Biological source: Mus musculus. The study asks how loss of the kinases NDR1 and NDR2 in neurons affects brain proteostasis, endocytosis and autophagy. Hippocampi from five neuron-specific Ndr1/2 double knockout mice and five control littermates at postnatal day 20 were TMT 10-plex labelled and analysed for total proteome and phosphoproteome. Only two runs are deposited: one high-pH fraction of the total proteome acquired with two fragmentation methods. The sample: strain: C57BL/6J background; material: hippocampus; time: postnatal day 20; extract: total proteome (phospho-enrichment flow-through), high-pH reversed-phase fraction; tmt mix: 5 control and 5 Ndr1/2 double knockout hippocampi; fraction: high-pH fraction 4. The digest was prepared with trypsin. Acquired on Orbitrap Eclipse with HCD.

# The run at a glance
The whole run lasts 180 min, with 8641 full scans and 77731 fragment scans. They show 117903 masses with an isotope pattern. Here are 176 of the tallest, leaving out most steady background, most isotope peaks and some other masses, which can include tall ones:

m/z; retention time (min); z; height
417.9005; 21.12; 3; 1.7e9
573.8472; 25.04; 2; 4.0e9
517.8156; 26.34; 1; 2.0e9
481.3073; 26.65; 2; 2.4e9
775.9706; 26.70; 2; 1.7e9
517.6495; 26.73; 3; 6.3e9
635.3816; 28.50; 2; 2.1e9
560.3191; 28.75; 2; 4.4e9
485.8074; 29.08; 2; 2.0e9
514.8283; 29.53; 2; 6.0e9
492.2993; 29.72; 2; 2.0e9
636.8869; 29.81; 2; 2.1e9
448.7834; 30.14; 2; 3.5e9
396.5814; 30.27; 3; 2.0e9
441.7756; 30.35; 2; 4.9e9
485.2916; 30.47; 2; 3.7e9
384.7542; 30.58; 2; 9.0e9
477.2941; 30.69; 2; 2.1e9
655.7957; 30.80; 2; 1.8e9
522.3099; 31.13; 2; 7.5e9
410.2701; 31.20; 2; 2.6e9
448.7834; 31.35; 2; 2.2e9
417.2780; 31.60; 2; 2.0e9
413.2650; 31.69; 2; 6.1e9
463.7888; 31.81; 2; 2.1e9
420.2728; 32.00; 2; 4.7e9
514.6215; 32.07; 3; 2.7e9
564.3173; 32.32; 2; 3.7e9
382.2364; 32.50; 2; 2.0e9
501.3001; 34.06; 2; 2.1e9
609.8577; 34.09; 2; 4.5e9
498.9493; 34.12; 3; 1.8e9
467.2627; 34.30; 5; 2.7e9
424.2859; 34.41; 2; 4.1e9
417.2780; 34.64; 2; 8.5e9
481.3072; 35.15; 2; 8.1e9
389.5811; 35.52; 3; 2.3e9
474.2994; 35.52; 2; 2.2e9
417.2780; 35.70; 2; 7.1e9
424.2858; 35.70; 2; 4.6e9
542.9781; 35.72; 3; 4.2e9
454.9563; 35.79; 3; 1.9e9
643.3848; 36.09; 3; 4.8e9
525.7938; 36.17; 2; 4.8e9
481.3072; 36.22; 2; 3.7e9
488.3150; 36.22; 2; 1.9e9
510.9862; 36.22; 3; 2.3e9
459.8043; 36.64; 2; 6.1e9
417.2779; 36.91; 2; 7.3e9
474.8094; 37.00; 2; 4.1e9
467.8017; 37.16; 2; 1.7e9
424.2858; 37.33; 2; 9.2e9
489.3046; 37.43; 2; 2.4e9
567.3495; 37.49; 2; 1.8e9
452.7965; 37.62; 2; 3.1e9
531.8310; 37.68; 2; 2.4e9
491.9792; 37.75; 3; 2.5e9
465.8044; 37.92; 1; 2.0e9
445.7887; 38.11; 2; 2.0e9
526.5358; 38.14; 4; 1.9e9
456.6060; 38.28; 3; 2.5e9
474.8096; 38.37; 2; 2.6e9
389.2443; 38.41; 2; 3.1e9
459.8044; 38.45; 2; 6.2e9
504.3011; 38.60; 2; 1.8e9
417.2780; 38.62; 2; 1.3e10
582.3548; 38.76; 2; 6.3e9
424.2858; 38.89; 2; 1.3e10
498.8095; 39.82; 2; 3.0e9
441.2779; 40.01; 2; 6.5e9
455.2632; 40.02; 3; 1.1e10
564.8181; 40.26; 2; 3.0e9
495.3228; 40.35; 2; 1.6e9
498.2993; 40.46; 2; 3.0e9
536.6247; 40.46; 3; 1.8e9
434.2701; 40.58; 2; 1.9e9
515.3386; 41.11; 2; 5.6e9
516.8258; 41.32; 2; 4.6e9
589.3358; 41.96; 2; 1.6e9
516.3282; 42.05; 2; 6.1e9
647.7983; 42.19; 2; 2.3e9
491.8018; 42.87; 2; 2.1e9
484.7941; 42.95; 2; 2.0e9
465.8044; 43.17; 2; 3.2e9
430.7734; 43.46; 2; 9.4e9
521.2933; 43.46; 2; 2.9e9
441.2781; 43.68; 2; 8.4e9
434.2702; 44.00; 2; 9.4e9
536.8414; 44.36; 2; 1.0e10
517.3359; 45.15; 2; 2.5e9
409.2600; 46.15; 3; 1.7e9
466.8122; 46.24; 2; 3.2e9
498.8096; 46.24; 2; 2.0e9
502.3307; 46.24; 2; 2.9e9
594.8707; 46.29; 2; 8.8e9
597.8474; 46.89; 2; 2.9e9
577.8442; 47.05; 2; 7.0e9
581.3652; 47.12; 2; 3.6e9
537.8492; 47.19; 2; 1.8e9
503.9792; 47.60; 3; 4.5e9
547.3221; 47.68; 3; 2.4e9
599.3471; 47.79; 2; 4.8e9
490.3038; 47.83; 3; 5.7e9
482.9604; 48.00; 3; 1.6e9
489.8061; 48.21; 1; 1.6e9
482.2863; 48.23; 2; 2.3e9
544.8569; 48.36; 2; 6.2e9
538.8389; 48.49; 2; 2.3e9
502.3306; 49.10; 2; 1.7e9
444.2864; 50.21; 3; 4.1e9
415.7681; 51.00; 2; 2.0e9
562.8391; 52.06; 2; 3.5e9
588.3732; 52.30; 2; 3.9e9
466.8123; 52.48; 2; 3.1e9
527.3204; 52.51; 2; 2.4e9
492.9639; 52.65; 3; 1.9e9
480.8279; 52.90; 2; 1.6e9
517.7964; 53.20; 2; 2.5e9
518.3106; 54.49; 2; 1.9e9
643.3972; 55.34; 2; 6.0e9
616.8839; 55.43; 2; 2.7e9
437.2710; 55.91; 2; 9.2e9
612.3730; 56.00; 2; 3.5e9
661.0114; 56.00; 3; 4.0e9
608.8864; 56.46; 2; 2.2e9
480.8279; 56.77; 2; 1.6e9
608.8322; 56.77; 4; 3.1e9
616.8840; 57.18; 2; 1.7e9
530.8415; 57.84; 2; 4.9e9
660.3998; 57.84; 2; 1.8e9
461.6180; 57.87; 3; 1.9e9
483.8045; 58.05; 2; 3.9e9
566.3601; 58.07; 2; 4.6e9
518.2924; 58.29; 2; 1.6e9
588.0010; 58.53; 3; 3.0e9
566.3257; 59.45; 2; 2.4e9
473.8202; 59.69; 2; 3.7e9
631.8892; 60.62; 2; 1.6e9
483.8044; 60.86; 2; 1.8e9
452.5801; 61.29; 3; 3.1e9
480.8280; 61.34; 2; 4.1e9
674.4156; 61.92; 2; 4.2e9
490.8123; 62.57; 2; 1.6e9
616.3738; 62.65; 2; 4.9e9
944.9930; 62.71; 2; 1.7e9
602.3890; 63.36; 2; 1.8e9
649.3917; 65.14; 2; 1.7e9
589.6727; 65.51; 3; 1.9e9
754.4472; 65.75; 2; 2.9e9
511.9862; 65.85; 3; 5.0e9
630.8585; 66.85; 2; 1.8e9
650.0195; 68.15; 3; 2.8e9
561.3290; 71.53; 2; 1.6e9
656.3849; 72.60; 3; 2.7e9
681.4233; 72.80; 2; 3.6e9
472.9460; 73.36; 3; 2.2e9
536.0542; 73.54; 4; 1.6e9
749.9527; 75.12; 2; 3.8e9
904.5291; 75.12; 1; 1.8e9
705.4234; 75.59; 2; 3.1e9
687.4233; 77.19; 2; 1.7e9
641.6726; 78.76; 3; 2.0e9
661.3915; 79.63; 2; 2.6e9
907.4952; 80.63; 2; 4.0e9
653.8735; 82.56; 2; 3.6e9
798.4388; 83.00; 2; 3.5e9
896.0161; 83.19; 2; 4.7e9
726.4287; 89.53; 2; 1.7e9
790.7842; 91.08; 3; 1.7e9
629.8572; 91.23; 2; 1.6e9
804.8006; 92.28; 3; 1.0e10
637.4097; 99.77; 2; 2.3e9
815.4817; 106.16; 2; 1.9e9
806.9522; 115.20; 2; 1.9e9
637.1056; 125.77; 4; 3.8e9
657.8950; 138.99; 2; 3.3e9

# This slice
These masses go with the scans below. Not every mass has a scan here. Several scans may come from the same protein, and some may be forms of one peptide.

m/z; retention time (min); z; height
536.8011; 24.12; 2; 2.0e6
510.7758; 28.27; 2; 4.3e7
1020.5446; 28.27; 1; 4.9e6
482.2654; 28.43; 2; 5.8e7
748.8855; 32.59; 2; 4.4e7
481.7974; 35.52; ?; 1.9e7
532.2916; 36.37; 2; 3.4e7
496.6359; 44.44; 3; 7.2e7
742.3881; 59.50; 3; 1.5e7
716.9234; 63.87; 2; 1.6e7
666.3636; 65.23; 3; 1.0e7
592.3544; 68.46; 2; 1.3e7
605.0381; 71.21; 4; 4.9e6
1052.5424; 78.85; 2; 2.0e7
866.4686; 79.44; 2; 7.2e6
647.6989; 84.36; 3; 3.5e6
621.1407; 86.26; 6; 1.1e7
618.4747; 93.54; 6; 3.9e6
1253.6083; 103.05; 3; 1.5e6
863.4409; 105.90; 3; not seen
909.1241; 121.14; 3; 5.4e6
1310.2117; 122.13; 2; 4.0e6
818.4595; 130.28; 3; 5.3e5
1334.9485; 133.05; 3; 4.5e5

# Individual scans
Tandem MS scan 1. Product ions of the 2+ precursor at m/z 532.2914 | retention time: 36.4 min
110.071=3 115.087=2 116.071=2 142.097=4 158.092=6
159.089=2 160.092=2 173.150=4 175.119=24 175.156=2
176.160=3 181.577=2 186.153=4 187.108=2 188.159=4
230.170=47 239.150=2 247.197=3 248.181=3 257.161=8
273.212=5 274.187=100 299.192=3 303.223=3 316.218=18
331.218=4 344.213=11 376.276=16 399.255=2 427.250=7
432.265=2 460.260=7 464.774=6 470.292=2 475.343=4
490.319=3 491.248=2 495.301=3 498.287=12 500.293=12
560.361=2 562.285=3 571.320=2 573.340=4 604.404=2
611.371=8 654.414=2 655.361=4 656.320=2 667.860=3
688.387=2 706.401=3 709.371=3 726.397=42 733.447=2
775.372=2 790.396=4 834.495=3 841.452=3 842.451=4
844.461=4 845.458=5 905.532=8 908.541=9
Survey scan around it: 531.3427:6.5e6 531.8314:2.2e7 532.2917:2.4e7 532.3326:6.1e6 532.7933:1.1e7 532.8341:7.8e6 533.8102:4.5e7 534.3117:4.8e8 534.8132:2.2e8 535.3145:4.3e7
Candidate: (tmt)-NM(ox)ALDVR
Conf.: confident, 98%
Labelled peaks: y1-NH3 (158.092), y1 (175.119), tag ion (230.170), y2-NH3 (257.161), y2 (274.187), a1 (316.218), b1 (344.213), b2-CH4SO (427.250), b2 (491.248), b3-CH4SO (498.287), precursor-CH4SO^2 (500.293), b3 (562.285), y5 (573.340), b4-CH4SO (611.371), b5-CH4SO (726.397), b5 (790.396)

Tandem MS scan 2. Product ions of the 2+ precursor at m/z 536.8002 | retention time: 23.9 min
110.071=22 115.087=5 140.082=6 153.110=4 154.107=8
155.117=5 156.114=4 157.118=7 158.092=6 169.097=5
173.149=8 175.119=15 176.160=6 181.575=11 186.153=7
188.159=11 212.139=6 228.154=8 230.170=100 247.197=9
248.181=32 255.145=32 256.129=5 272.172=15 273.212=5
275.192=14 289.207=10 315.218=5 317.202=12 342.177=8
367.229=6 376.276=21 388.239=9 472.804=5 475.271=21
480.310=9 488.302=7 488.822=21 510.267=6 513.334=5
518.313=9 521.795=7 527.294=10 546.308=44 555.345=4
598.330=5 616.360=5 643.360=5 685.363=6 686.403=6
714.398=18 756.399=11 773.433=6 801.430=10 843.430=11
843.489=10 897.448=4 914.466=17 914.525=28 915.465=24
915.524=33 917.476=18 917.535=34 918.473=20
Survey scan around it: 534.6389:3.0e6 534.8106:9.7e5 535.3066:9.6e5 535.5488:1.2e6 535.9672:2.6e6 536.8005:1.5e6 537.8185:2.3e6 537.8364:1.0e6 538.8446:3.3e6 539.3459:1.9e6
Candidate: (tmt)-SASAPASPR
Conf.: confident, 99%
Labelled peaks: y1-NH3 (158.092), y1 (175.119), tag ion (230.170), y2-NH3 (255.145), int SAP (256.129), y2 (272.172), a1 (289.207), b1 (317.202), y3-NH3 (342.177), b2 (388.239), b3 (475.271), y5-NH3 (510.267), a4 (518.313), y5 (527.294), b4 (546.308), y6 (598.330), b5 (643.360), y7 (685.363), a6 (686.403), b6 (714.398), y8 (756.399), a7 (773.433), b7 (801.430)

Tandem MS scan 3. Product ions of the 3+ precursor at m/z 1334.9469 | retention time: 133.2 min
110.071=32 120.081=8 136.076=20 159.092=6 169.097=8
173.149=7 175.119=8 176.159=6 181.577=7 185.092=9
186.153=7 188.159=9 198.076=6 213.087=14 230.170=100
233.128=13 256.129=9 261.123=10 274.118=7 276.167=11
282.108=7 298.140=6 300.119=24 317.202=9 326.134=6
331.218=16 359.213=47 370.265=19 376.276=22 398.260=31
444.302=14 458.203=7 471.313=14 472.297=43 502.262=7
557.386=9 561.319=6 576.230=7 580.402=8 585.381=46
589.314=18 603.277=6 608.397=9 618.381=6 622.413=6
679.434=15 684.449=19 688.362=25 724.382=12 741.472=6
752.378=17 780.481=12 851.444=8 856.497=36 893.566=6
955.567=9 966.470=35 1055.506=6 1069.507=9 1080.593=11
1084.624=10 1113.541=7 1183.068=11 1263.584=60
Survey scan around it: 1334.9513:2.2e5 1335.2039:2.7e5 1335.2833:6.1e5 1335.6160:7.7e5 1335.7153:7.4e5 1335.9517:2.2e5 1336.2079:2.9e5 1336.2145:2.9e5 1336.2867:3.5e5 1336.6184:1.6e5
Candidate: (tmt)-STGNYVDFYSAARPYSELNYETSHYPASPDSWV
Conf.: fairly confident, 90%
Labelled peaks: immonium H (110.071), immonium F (120.081), immonium Y (136.076), immonium W (159.092), tag ion (230.170), b1 (317.202), a4 (561.319), b4 (589.314), y5 (603.277), a5 (724.382), b5 (752.378), b6 (851.444), b7 (966.470), b17^2 (1069.507), b8 (1113.541), b19^2 (1183.068)

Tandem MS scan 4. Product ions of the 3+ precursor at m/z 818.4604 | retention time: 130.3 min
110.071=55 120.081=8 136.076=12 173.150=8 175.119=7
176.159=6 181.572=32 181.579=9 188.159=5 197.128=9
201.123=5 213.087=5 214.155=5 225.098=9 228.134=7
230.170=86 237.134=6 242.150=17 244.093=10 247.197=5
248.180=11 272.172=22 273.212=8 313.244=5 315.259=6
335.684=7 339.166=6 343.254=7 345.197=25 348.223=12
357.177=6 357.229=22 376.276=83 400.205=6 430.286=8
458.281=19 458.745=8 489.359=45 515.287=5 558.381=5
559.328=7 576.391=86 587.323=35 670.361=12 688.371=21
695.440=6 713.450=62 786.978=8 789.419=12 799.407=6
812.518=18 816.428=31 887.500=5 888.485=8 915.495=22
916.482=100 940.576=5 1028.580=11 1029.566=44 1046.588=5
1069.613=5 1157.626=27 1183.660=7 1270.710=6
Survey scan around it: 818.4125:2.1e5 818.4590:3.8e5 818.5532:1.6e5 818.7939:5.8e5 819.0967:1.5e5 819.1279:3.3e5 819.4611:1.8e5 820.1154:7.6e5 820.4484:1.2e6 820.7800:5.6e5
Candidate: (tmt)-DLETQ(deam)VIQLNEQVHSLK(tmt)
Conf.: tentative, 40%
Other contenders: (tmt)-DLETQVIQ(deam)LNEQVHSLK(tmt) - doubtful, 10%
Labelled peaks for the first candidate: immonium H (110.071), int SL (201.123), int IQ-CO (214.155), int HS (225.098), int LN (228.134), tag ion (230.170), int VH (237.134), int IQ (242.150), int NE (244.093), int LNE-H2O (339.166), b1 (345.197), y4-H2O^2 (348.223), int LNE (357.177), y4^2 (357.229), y1 (376.276), a2 (430.286), b2 (458.281), y2 (489.359), y3-H2O (558.381), a3 (559.328), y3 (576.391), b3 (587.323), b4-H2O (670.361), b4 (688.371), y4-H2O (695.440), y4 (713.450), b5-H2O (799.407), y5 (812.518), a6 (888.485), b6 (916.482), y6 (940.576), b7 (1029.566), y7 (1069.613), b8 (1157.626), y8 (1183.660), b9 (1270.710)

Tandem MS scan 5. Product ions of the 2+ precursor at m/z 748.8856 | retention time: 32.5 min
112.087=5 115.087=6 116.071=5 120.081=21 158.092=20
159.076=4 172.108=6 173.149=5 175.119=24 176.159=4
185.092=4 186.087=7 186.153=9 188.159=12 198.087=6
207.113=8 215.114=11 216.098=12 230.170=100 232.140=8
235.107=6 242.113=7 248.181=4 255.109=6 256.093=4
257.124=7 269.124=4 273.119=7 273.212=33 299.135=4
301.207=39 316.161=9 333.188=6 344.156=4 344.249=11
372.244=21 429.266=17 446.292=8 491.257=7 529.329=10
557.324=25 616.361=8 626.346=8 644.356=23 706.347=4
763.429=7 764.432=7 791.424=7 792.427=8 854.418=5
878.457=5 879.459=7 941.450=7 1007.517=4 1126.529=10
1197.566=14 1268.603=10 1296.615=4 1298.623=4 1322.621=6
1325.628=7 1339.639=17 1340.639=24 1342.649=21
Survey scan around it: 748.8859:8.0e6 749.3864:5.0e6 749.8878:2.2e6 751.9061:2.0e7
Candidate: (tmt)-AAGQSFSQGTTGR
Conf.: confident, 99%
Labelled peaks: immonium R-NH3 (112.087), immonium F (120.081), y1-NH3 (158.092), int GT (159.076), y1 (175.119), int GQ (186.087), int QS-H2O (198.087), int SF-CO (207.113), y2-NH3 (215.114), int QS (216.098), tag ion (230.170), y2 (232.140), int SF (235.107), int GQS-H2O (255.109), int AGQ (257.124), int GQS (273.119), a1 (273.212), b1 (301.207), y3-NH3 (316.161), y3 (333.188), int AGQS (344.156), a2 (344.249), b2 (372.244), b3 (429.266), y5 (491.257), a4 (529.329), b4 (557.324), a5 (616.361), b5-H2O (626.346), b5 (644.356), y7 (706.347), a6 (763.429), b6 (791.424), b7 (878.457)

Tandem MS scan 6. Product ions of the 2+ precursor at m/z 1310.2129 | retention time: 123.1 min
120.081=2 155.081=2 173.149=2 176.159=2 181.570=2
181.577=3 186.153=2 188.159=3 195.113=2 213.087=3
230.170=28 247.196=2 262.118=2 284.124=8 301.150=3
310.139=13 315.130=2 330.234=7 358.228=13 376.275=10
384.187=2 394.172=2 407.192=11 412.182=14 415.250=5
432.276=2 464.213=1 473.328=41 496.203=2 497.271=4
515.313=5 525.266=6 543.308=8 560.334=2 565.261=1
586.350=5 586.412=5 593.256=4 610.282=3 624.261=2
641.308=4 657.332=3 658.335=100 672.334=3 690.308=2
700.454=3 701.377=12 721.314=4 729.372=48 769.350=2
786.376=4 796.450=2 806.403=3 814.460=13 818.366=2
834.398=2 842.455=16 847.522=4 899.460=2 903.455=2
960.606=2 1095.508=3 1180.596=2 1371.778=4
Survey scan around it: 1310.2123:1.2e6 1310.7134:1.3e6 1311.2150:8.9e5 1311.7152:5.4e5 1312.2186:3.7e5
Candidate: (tmt)-QGQDAIPPPDPGEQIFNLPK(tmt)
Conf.: confident, 99%
Labelled peaks: immonium F (120.081), int PG (155.081), int PP (195.113), int PD (213.087), tag ion (230.170), int FN (262.118), int PGE (284.124), int PPD (310.139), int QDA (315.130), a1 (330.234), b1 (358.228), y1 (376.275), int PPPD (407.192), int PGEQ (412.182), b2 (415.250), int PPDPG (464.213), y2 (473.328), int PDPGE (496.203), a3 (515.313), int PGEQI (525.266), b3 (543.308), y3 (586.412), int PPDPGE (593.256), int PDPGEQ (624.261), b4-NH3 (641.308), b4 (658.335), int PGEQIF (672.334), y4 (700.454), a5 (701.377), b5 (729.372), a6 (814.460), b6 (842.455), y5 (847.522), y6 (960.606), y10 (1371.778)

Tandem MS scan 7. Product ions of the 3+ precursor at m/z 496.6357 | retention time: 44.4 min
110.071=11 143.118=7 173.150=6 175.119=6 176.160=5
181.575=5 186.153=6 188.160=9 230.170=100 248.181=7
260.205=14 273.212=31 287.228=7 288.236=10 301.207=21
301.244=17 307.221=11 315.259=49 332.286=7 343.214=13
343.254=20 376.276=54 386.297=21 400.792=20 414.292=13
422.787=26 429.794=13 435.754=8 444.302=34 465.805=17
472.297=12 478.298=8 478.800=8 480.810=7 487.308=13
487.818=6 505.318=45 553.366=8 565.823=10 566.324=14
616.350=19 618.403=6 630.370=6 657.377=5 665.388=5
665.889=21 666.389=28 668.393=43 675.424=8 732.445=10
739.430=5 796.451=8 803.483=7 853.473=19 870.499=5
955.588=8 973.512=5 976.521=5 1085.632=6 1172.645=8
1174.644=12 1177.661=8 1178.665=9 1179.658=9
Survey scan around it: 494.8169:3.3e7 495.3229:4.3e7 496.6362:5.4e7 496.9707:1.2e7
Candidate: (tmt)-ALRDAGGIEK(tmt)
Conf.: confident, 99%
Labelled peaks: tag ion (230.170), a1 (273.212), b1 (301.207), b4^2 (343.214), y1 (376.276), a2 (386.297), b2 (414.292), b7^2 (435.754), y2-H2O (487.308), y2 (505.318), b3-NH3 (553.366), y3 (618.403), b4-NH3 (668.393), y4 (675.424), y5 (732.445), b5-NH3 (739.430), b6-NH3 (796.451), y6 (803.483), b7-NH3 (853.473), b7 (870.499)

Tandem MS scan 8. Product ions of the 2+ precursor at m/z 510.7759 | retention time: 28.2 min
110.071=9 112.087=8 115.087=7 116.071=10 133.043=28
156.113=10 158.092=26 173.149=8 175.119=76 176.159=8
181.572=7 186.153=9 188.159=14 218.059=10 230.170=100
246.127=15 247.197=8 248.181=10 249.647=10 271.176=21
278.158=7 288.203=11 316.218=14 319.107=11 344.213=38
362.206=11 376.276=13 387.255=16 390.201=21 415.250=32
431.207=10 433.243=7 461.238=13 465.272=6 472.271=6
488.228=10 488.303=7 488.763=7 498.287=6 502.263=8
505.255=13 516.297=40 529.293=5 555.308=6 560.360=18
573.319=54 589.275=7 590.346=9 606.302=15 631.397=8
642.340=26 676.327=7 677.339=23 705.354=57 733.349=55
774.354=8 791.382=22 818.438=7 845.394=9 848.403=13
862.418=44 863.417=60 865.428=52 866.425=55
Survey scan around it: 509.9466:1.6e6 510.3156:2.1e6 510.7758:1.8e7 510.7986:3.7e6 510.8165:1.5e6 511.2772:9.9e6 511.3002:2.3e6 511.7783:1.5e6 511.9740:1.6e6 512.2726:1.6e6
Candidate: (tmt)-NATGC(cam)LR
Conf.: confident, 99%
Labelled peaks: immonium R-NH3 (112.087), immonium C(cam) (133.043), y1-NH3 (158.092), y1 (175.119), tag ion (230.170), y2-NH3 (271.176), y2 (288.203), a1 (316.218), int TGC(cam) (319.107), b1 (344.213), a2 (387.255), b2 (415.250), y3-NH3 (431.207), y4-NH3 (488.228), a3 (488.303), b3-H2O (498.287), precursor-NH3^2 (502.263), y4 (505.255), b3 (516.297), b4-H2O (555.308), b4 (573.319), y5-NH3 (589.275), y5 (606.302), y6 (677.339), a5 (705.354), b5 (733.349)

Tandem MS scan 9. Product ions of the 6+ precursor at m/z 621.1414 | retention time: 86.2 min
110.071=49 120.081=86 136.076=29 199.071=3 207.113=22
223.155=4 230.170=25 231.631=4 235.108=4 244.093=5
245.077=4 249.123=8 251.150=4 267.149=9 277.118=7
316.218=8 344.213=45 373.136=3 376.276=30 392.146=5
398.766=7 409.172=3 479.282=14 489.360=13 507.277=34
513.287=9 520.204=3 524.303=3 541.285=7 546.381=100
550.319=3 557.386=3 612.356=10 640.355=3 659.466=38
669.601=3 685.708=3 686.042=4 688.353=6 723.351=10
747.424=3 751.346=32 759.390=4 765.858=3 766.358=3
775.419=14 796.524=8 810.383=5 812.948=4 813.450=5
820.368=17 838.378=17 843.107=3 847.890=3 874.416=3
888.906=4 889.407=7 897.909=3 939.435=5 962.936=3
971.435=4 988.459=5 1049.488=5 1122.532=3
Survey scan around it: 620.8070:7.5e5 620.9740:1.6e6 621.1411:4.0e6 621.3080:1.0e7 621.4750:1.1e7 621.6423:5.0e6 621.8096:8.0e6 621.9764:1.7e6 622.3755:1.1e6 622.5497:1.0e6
Candidate: (tmt)-NYDESFFEDQVHHRPPASEYTM(ox)HLGLK(tmt)
Conf.: fairly confident, 90%
Labelled peaks: immonium H (110.071), immonium F (120.081), immonium Y (136.076), int SF-CO (207.113), int HL-CO (223.155), tag ion (230.170), int SF (235.108), int DQ (244.093), int DE (245.077), int FE-CO (249.123), int HL (251.150), int FE (277.118), a1 (316.218), b1 (344.213), int EDQ (373.136), y1 (376.276), int FED (392.146), y5^2 (398.766), a2 (479.282), y2 (489.360), b2 (507.277), int FEDQ (520.204), y3 (546.381), y4 (659.466), a4 (723.351), b4 (751.346), y5 (796.524), a5 (810.383), b5-H2O (820.368), b5 (838.378)

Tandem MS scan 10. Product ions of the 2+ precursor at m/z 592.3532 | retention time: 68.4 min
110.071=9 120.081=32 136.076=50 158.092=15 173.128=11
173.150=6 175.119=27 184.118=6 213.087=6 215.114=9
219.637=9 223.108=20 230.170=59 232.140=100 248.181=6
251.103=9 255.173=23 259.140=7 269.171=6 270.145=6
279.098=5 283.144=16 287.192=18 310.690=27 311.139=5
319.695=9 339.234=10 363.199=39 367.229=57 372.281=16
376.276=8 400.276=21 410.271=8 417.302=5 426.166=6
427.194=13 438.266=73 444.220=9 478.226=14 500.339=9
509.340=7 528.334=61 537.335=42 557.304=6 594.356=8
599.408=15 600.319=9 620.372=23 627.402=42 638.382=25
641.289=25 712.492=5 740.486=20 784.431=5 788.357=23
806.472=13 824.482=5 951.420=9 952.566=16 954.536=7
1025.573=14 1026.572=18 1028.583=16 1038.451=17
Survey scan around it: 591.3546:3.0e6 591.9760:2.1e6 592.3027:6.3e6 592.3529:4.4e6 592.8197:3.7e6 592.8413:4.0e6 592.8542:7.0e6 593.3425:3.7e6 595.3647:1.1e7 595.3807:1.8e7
Candidate: (tmt)-GIQVLPDGR
Conf.: confident, 99%
Labelled peaks: y1-NH3 (158.092), y1 (175.119), y2-NH3 (215.114), tag ion (230.170), y2 (232.140), b1 (287.192), a2 (372.281), b2 (400.276), y4-NH3 (427.194), y4 (444.220), a3 (500.339), b3 (528.334), y5 (557.304), a4 (599.408), b4 (627.402), a5 (712.492), b5 (740.486), y7 (784.431), b7 (952.566)
Probably mixed in: (tmt)-HAVTVSYFYDSTR/3 at m/z 592.30, with y3 (363.199), b2 (438.266), y4 (478.226), b3 (537.335), b4 (638.382), y5 (641.289), y6 (788.357), b6 (824.482), y7 (951.420), y8 (1038.451)

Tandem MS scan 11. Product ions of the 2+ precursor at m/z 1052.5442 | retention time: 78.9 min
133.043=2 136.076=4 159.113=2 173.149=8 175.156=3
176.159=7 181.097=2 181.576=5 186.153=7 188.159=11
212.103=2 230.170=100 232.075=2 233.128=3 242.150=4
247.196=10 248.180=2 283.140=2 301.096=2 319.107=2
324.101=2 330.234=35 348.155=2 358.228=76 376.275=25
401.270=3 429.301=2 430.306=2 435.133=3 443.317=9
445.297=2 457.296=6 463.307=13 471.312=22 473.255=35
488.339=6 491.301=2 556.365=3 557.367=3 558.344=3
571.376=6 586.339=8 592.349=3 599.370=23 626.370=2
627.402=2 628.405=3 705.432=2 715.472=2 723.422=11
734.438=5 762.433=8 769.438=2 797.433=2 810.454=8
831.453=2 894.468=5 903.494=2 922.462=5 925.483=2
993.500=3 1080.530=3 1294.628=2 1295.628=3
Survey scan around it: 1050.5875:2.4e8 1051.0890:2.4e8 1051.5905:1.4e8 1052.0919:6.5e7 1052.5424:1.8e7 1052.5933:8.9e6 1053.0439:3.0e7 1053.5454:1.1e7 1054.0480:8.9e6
Candidate: (tmt)-QLQYC(cam)ASVDSPYSK(tmt)
Conf.: confident, 99%
Labelled peaks: immonium C(cam) (133.043), immonium Y (136.076), tag ion (230.170), int C(cam)A (232.075), int LQ (242.150), int C(cam)AS-H2O (301.096), int C(cam)AS (319.107), int YC(cam) (324.101), a1 (330.234), int SPY (348.155), b1 (358.228), y1 (376.275), a2 (443.317), y2-H2O (445.297), y2 (463.307), b2 (471.312), a3 (571.376), b3 (599.370), y3 (626.370), y4 (723.422), a4 (734.438), b4 (762.433), y5 (810.454), a5 (894.468), b5 (922.462), y6 (925.483), b6 (993.500), b7 (1080.530), b9 (1294.628)
Probably mixed in: (tmt)-QDLPNAM(ox)NAAEITDK(tmt)/2 at m/z 1053.05, with b2 (473.255), y2 (491.301), b3 (586.339), y3 (592.349), y4 (705.432), b5 (797.433)

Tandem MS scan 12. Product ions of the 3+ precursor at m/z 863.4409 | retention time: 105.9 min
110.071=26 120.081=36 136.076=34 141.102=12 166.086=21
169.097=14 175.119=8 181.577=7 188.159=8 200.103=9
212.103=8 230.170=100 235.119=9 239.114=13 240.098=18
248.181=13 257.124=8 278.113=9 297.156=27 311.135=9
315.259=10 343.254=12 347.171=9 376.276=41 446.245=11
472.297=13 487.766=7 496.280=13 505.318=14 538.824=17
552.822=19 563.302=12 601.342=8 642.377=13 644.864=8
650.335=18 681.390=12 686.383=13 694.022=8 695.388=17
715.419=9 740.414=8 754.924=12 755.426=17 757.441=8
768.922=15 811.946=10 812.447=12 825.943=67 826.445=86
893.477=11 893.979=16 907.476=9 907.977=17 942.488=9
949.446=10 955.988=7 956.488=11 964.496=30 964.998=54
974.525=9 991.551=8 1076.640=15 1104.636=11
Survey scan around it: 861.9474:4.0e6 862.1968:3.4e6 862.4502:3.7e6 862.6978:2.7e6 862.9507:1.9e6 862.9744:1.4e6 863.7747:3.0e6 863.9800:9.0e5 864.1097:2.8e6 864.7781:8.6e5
Candidate: (tmt)-LEERPHLPSTFNYNPAQQAF
Conf.: confident, 99%
Labelled peaks: immonium H (110.071), immonium F (120.081), immonium Y (136.076), y1 (166.086), tag ion (230.170), int PAQ (297.156), a1 (315.259), b1 (343.254), y3-H2O (347.171), b2 (472.297), b6-NH3^2 (487.766), b6^2 (496.280), b7^2 (552.822), b3 (601.342), b9^2 (644.864), b10-H2O^2 (686.383), b10^2 (695.388), b4-NH3 (740.414), b4 (757.441), b11^2 (768.922), b12^2 (825.943), b12^2+i (826.445), b13^2 (907.476), b13^2+i (907.977), b14-NH3^2 (955.988), b14-NH3^2+i (956.488), b14^2 (964.496), b14^2+i (964.998), b6-NH3 (974.525), b6 (991.551), a7 (1076.640), b7 (1104.636)

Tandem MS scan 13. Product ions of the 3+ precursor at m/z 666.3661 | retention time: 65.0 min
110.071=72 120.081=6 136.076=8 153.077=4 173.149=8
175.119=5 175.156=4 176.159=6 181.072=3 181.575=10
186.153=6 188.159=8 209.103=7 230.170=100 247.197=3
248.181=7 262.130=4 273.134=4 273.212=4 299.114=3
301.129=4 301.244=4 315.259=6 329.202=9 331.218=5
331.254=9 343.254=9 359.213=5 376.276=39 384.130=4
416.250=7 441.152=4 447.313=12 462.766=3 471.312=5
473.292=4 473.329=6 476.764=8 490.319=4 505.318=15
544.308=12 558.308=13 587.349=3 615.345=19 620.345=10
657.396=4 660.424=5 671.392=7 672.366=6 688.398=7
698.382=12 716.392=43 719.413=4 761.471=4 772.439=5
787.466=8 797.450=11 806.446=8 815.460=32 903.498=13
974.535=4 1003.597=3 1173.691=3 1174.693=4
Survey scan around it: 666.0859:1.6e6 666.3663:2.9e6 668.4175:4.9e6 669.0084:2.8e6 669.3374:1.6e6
Candidate: (tmt)-WQATVHAAPSVDEK(tmt)
Conf.: confident, 99%
Labelled peaks: immonium H (110.071), int HA (209.103), tag ion (230.170), y1 (376.276), b1 (416.250), b6^2 (476.764), y2 (505.318), b2 (544.308), a3 (587.349), b3 (615.345), y3 (620.345), a4 (688.398), b4-H2O (698.382), b4 (716.392), y4 (719.413), a5 (787.466), b5-H2O (797.450), y5 (806.446), b5 (815.460), y6 (903.498), y7 (974.535)

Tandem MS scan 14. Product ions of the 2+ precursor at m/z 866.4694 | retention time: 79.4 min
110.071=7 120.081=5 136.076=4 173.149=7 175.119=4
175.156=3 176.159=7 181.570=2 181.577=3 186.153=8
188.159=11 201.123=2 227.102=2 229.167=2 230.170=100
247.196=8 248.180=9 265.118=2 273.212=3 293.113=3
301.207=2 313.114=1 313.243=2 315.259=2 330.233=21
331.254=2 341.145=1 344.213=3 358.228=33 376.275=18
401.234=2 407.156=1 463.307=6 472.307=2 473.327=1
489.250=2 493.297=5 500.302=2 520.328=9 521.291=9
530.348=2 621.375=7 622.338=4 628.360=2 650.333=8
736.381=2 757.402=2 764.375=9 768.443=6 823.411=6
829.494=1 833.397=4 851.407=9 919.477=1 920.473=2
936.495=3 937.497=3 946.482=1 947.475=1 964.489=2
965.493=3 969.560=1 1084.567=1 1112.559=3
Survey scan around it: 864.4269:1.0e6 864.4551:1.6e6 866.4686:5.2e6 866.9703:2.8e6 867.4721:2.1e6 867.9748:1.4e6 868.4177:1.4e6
Candidate: (tmt)-QYENSIFTGSK(tmt)
Conf.: confident, 99%
Labelled peaks: immonium F (120.081), immonium Y (136.076), int SI (201.123), tag ion (230.170), int YE-CO (265.118), int YE (293.113), a1 (330.233), b1 (358.228), y1 (376.275), int YEN (407.156), y2 (463.307), a2 (493.297), y3 (520.328), b2 (521.291), y4 (621.375), a3 (622.338), b3 (650.333), a4 (736.381), b4 (764.375), y5 (768.443), a5 (823.411), b5-H2O (833.397), b5 (851.407), a6 (936.495), a6+i (937.497), b6-H2O (946.482), b6 (964.489)
Probably mixed in: (tmt)-NGVQEFPENIK(tmt)/2 at m/z 866.99, with b2 (401.234), b3 (500.302), b4 (628.360), b5 (757.402), y5 (829.494)

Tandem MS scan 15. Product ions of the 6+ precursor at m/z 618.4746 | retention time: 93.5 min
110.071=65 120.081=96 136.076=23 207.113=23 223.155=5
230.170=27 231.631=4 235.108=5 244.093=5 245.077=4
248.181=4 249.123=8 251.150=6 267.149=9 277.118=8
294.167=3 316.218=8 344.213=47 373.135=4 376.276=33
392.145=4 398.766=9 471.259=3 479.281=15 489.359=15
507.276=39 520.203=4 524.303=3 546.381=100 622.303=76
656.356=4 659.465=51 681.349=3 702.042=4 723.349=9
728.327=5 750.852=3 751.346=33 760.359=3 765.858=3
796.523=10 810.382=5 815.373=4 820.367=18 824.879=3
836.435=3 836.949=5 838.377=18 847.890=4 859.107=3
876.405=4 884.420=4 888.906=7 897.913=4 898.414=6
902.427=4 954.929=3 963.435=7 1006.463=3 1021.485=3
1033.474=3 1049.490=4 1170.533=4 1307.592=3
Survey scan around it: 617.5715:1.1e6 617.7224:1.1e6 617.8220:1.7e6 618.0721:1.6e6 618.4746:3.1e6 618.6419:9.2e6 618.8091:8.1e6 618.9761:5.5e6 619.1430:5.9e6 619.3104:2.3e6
Relative to scan 9, this peptide measures about 16.00 Da lighter. Shared peaks include that scan's b4, b5, y1, y2, y3, y4, y5 and y5^2.
Candidate: (tmt)-NYDESFFEDQVHHRPPASEYTMHLGLK(tmt)
Conf.: fairly confident, 90%
Labelled peaks: immonium H (110.071), immonium F (120.081), immonium Y (136.076), int SF-CO (207.113), int HL-CO (223.155), tag ion (230.170), int SF (235.108), int DQ (244.093), int DE (245.077), int FE-CO (249.123), int HL (251.150), int FE (277.118), int HR (294.167), a1 (316.218), b1 (344.213), int EDQ (373.135), y1 (376.276), int FED (392.145), y5^2 (398.766), a2 (479.281), y2 (489.359), b2 (507.276), int FEDQ (520.203), y3 (546.381), b3 (622.303), y4 (659.465), a4 (723.349), b4 (751.346), y5 (796.523), a5 (810.382), b5-H2O (820.367), y13^2 (836.949), b5 (838.377)

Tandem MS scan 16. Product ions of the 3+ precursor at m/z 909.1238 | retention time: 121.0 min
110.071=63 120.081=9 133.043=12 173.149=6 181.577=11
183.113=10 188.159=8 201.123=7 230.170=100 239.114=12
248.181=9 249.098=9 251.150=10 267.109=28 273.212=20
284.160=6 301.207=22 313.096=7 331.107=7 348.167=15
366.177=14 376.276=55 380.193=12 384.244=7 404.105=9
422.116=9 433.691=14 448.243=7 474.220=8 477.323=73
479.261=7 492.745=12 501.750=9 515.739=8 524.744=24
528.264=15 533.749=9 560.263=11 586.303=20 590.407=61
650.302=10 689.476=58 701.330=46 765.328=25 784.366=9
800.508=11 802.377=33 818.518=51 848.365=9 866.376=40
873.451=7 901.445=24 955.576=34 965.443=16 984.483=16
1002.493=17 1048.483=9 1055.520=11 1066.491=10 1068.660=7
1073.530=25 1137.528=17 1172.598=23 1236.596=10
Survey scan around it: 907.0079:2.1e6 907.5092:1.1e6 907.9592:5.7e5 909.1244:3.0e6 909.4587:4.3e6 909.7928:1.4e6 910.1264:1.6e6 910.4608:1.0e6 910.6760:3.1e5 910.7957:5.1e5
Candidate: (tmt)-AM(ox)SDDTVTAVC(cam)C(cam)TLHEVITK(tmt)
Conf.: confident, 99%
Labelled peaks: immonium H (110.071), immonium C(cam) (133.043), int TV-H2O (183.113), int TV (201.123), tag ion (230.170), int HE-CO (239.114), int HE-H2O (249.098), int LH (251.150), int HE (267.109), a1 (273.212), b1 (301.207), int HEV-H2O (348.167), int HEV (366.177), y1 (376.276), int LHE (380.193), b2-CH4SO (384.244), int C(cam)C(cam)T-H2O (404.105), int C(cam)C(cam)T (422.116), b2 (448.243), y2 (477.323), int LHEV (479.261), b4-CH4SO (586.303), y3 (590.407), b4 (650.302), y4 (689.476), b5-CH4SO (701.330), b5 (765.328), y5-H2O (800.508), b6-CH4SO (802.377), y5 (818.518), b6-H2O (848.365), b6 (866.376), b7-CH4SO (901.445), y6 (955.576), b7 (965.443), b8-CH4SO (1002.493), b8-H2O (1048.483), b8 (1066.491), y7 (1068.660), b9-CH4SO (1073.530), b9 (1137.528), b10-CH4SO (1172.598), b10 (1236.596)

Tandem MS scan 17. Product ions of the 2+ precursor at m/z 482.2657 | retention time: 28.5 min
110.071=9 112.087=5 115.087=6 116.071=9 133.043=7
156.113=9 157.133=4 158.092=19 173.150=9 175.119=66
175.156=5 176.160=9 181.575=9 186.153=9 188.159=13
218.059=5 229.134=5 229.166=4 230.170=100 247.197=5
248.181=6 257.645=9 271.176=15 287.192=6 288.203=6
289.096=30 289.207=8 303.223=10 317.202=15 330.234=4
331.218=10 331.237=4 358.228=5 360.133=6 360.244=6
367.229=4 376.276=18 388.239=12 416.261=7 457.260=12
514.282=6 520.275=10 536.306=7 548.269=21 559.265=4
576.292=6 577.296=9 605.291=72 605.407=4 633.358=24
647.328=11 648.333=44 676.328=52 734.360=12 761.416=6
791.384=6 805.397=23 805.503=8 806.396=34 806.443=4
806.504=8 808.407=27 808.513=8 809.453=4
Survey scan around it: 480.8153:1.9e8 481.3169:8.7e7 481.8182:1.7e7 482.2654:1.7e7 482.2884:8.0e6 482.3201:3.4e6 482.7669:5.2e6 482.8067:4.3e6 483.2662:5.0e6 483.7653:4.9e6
Candidate: (tmt)-SAC(cam)GALR
Conf.: confident, 99%
Labelled peaks: immonium R-NH3 (112.087), immonium C(cam) (133.043), y1-NH3 (158.092), y1 (175.119), tag ion (230.170), y2-NH3 (271.176), y2 (288.203), int AC(cam)G (289.096), a1 (289.207), b1 (317.202), int AC(cam)GA (360.133), a2 (360.244), b2 (388.239), y4 (416.261), a3 (520.275), b3 (548.269), y5-NH3 (559.265), y5 (576.292), a4 (577.296), b4 (605.291), y6 (647.328), a5 (648.333), b5 (676.328)

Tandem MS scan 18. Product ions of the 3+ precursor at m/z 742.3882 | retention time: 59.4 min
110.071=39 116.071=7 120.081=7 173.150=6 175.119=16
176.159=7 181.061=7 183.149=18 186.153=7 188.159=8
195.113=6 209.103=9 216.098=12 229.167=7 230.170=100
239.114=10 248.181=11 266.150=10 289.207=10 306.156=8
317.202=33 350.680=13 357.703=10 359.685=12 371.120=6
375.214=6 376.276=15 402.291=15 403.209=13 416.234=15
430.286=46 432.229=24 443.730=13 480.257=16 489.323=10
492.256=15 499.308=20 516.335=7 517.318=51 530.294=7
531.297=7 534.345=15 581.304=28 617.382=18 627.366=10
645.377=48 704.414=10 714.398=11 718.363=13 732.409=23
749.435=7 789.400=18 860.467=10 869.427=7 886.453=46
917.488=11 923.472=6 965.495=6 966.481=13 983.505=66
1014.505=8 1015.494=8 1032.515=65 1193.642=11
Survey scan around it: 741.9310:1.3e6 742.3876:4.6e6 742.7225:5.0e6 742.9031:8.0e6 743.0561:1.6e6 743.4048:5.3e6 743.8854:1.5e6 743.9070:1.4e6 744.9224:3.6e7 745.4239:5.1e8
Candidate: (tmt)-SLSQSQGDPLPPAHTGTFR
Conf.: confident, 99%
Labelled peaks: immonium H (110.071), immonium F (120.081), y1 (175.119), int PP (195.113), int AH (209.103), int SQ (216.098), tag ion (230.170), int HT (239.114), int PPA (266.150), a1 (289.207), int PAH (306.156), b1 (317.202), y6-H2O^2 (350.680), y6^2 (359.685), a2 (402.291), int PPAH (403.209), b2 (430.286), y8^2 (443.730), y4 (480.257), a3 (489.323), y9^2 (492.256), b3-H2O (499.308), b3 (517.318), y5 (581.304), a4 (617.382), b4-H2O (627.366), b4 (645.377), a5 (704.414), b5-H2O (714.398), y6 (718.363), b5 (732.409), y7 (789.400), b6 (860.467), y8-NH3 (869.427), y8 (886.453), b7 (917.488), y9-H2O (965.495), y9-NH3 (966.481), y9 (983.505), b8-H2O (1014.505), b8-NH3 (1015.494), b8 (1032.515), y11 (1193.642)

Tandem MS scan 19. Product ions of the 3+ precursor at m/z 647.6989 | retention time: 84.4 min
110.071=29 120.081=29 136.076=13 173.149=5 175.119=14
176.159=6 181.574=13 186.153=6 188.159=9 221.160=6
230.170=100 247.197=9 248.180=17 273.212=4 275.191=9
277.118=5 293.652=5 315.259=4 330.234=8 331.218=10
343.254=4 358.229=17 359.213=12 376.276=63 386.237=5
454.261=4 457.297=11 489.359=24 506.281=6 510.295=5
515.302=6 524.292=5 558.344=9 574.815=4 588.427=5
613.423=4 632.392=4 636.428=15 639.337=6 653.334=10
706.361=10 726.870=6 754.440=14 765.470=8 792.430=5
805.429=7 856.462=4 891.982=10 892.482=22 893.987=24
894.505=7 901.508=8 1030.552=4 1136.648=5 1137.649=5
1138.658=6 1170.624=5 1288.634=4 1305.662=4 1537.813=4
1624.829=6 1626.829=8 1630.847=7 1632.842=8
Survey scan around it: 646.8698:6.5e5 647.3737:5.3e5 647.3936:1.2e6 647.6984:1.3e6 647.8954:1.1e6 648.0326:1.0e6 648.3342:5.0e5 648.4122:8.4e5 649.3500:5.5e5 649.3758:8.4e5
Candidate: (tmt)-QVTGRFEEEFIK(tmt)
Conf.: confident, 99%
Labelled peaks: immonium F (120.081), tag ion (230.170), a1 (330.234), b1 (358.229), y1 (376.276), b5^2 (386.237), b2 (457.297), y2 (489.359), b7^2 (524.292), b3 (558.344), y3 (636.428), b9^2 (653.334), b10^2 (726.870), b5-NH3 (754.440), y4 (765.470), y11^2 (792.430), y5 (894.505), b6-NH3 (901.508), b7-NH3 (1030.552), y7 (1170.624), b9-NH3 (1288.634), b9 (1305.662)

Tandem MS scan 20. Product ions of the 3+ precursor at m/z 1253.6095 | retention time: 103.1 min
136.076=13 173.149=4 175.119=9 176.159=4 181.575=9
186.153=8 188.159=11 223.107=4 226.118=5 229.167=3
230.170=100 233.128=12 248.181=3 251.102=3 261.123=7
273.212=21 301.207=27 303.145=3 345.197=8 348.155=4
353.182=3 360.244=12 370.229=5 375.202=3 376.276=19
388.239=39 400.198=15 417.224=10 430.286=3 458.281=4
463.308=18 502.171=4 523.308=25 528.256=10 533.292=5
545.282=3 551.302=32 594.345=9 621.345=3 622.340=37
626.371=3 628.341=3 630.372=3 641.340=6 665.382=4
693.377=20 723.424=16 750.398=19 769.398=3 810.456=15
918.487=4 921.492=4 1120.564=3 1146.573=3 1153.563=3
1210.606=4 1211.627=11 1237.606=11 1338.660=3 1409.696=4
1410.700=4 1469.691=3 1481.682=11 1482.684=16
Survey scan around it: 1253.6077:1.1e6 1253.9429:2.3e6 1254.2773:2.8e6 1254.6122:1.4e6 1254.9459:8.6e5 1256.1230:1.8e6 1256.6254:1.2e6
Relative to scan 11, this peptide measures about 1654.73 Da heavier. The peaks in common include that scan's y1, y2, y3, y4 and y5.
Candidate: (tmt)-ASYAAGPASNYADPYRQLQYC(cam)ASVDSPYSK(tmt)
Conf.: fairly confident, 90%
Labelled peaks: immonium Y (136.076), int SY-CO (223.107), int AGP (226.118), tag ion (230.170), int PY-CO (233.128), int SY (251.102), int PY (261.123), a1 (273.212), b1 (301.207), int SPY (348.155), a2 (360.244), b2-H2O (370.229), y1 (376.276), b2 (388.239), int PYR (417.224), y2 (463.308), a3 (523.308), b3-H2O (533.292), int PYRQ (545.282), b3 (551.302), a4 (594.345), b4 (622.340), y3 (626.371), a5 (665.382), b5 (693.377), y4 (723.424), b6 (750.398), y5 (810.456), b8 (918.487)

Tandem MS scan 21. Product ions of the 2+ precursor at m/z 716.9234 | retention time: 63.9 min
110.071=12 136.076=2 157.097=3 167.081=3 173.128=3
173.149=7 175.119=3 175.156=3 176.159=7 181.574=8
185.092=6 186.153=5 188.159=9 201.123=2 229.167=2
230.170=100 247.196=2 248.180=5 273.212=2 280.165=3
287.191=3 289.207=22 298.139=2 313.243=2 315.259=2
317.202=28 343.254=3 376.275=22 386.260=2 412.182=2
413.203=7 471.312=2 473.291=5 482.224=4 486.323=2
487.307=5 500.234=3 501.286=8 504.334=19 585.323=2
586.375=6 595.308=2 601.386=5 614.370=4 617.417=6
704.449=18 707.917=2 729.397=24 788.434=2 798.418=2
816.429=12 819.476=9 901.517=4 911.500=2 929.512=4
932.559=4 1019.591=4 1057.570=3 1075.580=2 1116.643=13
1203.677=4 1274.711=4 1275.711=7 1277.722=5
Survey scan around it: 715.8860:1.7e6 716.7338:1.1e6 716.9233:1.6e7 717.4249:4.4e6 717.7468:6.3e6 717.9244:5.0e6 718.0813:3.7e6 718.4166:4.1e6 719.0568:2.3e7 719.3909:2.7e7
Candidate: (tmt)-SPSIDSIQK(tmt)
Conf.: confident, 99%
Labelled peaks: int PS-CO (157.097), int PS-H2O (167.081), int SI-CO (173.128), int PS (185.092), int SI (201.123), tag ion (230.170), a1 (289.207), b1 (317.202), y1 (376.275), a2 (386.260), int PSID (413.203), a3 (473.291), y2-H2O (486.323), y2-NH3 (487.307), int PSIDS (500.234), b3 (501.286), y2 (504.334), a4 (586.375), b4 (614.370), y3 (617.417), y4 (704.449), precursor-H2O^2 (707.917), b5 (729.397), a6 (788.434), b6-H2O (798.418), b6 (816.429), y5 (819.476), a7 (901.517), b7-H2O (911.500), b7 (929.512), y6 (932.559), y7 (1019.591), b8 (1057.570), y8 (1116.643)

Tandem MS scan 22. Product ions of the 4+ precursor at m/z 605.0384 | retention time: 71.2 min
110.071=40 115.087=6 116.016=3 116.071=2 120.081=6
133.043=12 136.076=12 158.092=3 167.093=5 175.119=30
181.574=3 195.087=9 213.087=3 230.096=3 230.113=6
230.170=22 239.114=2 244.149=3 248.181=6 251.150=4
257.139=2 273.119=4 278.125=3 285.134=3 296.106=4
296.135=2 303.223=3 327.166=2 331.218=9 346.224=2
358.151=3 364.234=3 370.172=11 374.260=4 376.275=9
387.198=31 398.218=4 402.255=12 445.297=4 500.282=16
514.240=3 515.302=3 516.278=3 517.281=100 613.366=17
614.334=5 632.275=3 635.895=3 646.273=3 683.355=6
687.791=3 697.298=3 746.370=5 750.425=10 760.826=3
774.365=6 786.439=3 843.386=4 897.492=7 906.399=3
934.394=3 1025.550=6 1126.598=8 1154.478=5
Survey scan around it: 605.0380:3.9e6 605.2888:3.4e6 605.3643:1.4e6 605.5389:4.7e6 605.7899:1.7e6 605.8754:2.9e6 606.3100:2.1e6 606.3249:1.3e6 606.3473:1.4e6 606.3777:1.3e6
Candidate: (tmt)-TADPC(cam)C(cam)YGHTQFHLIPDR
Conf.: confident, 99%
Labelled peaks: immonium H (110.071), immonium F (120.081), immonium C(cam) (133.043), immonium Y (136.076), y1-NH3 (158.092), int GH-CO (167.093), y1 (175.119), int GH (195.087), int DP (213.087), int TQ (230.113), tag ion (230.170), int HT (239.114), int HL (251.150), int FH-CO (257.139), y2-NH3 (273.119), int GHT-H2O (278.125), int FH (285.134), int GHT (296.135), a1 (303.223), b1 (331.218), int YGH (358.151), int HLI (364.234), y3-NH3 (370.172), a2 (374.260), y3 (387.198), int FHL (398.218), b2 (402.255), y4 (500.282), int HTQF (514.240), b3 (517.281), y5 (613.366), b4 (614.334), b9^2 (646.273), b10-H2O^2 (687.791), a5 (746.370), y6 (750.425), b11^2 (760.826), b5 (774.365), y7 (897.492), a6 (906.399), b6 (934.394), y8 (1025.550), y9 (1126.598), b8 (1154.478)

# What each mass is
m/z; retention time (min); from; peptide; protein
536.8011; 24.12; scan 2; (tmt)-SASAPASPR; Ctnnd2
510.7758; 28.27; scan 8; (tmt)-NATGC(cam)LR; Ctnnd2 (or a close relative)
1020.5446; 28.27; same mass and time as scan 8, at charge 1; (tmt)-NATGC(cam)LR; Ctnnd2 (or a close relative)
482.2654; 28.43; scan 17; (tmt)-SAC(cam)GALR; Ctnnd2
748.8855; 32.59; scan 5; (tmt)-AAGQSFSQGTTGR; Ctnnd2
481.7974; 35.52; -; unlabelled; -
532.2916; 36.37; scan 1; (tmt)-NM(ox)ALDVR; Ctnnd2 (or a close relative)
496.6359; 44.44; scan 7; (tmt)-ALRDAGGIEK(tmt); Ctnnd2
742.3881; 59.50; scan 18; (tmt)-SLSQSQGDPLPPAHTGTFR; Ctnnd2
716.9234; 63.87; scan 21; (tmt)-SPSIDSIQK(tmt); Ctnnd2 (or a close relative)
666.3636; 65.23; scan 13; (tmt)-WQATVHAAPSVDEK(tmt); Mrps30
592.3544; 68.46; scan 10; (tmt)-GIQVLPDGR; Cnot2
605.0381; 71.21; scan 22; (tmt)-TADPC(cam)C(cam)YGHTQFHLIPDR; Mrps30
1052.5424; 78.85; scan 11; (tmt)-QLQYC(cam)ASVDSPYSK(tmt); Ctnnd2
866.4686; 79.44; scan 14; (tmt)-QYENSIFTGSK(tmt); Mrps30
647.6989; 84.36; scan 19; (tmt)-QVTGRFEEEFIK(tmt); Snx9
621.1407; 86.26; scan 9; (tmt)-NYDESFFEDQVHHRPPASEYTM(ox)HLGLK(tmt); Ctnnd2
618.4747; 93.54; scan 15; (tmt)-NYDESFFEDQVHHRPPASEYTMHLGLK(tmt); Ctnnd2
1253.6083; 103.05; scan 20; (tmt)-ASYAAGPASNYADPYRQLQYC(cam)ASVDSPYSK(tmt); Ctnnd2
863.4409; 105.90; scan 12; (tmt)-LEERPHLPSTFNYNPAQQAF; Cnot2
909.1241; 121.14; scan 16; (tmt)-AM(ox)SDDTVTAVC(cam)C(cam)TLHEVITK(tmt); Ctnnd2
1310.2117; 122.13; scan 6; (tmt)-QGQDAIPPPDPGEQIFNLPK(tmt); Mapre2
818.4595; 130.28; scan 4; (tmt)-DLETQ(deam)VIQLNEQVHSLK(tmt) (only a guess); Mapre2, if the peptide is right
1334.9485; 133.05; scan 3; (tmt)-STGNYVDFYSAARPYSELNYETSHYPASPDSWV; Ctnnd2

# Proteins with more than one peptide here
- Scans 1, 2, 3, 5, 7, 8, 9, 11, 15, 16, 17, 18, 20 and 21: 13 peptides of Catenin delta-2 (Ctnnd2, O35927). These scans cover residues 197-209, 433-451, 486-515, 529-537, 608-614, 711-717, 940-946, 976-995, 1002-1011, 1092-1100 and 1188-1247 of its 1247 residues. 3 of the peptides could also come from a close relative.
- Scans 10 and 12: 2 peptides of CCR4-NOT transcription complex subunit 2 (Cnot2, Q8C5L3). These scans cover residues 334-342 and 521-540 of its 540 residues.
- Scans 13, 14 and 22: 3 peptides of Large ribosomal subunit protein mL65 (Mrps30, Q9D0G0). These scans cover residues 66-79 and 271-299 of its 442 residues.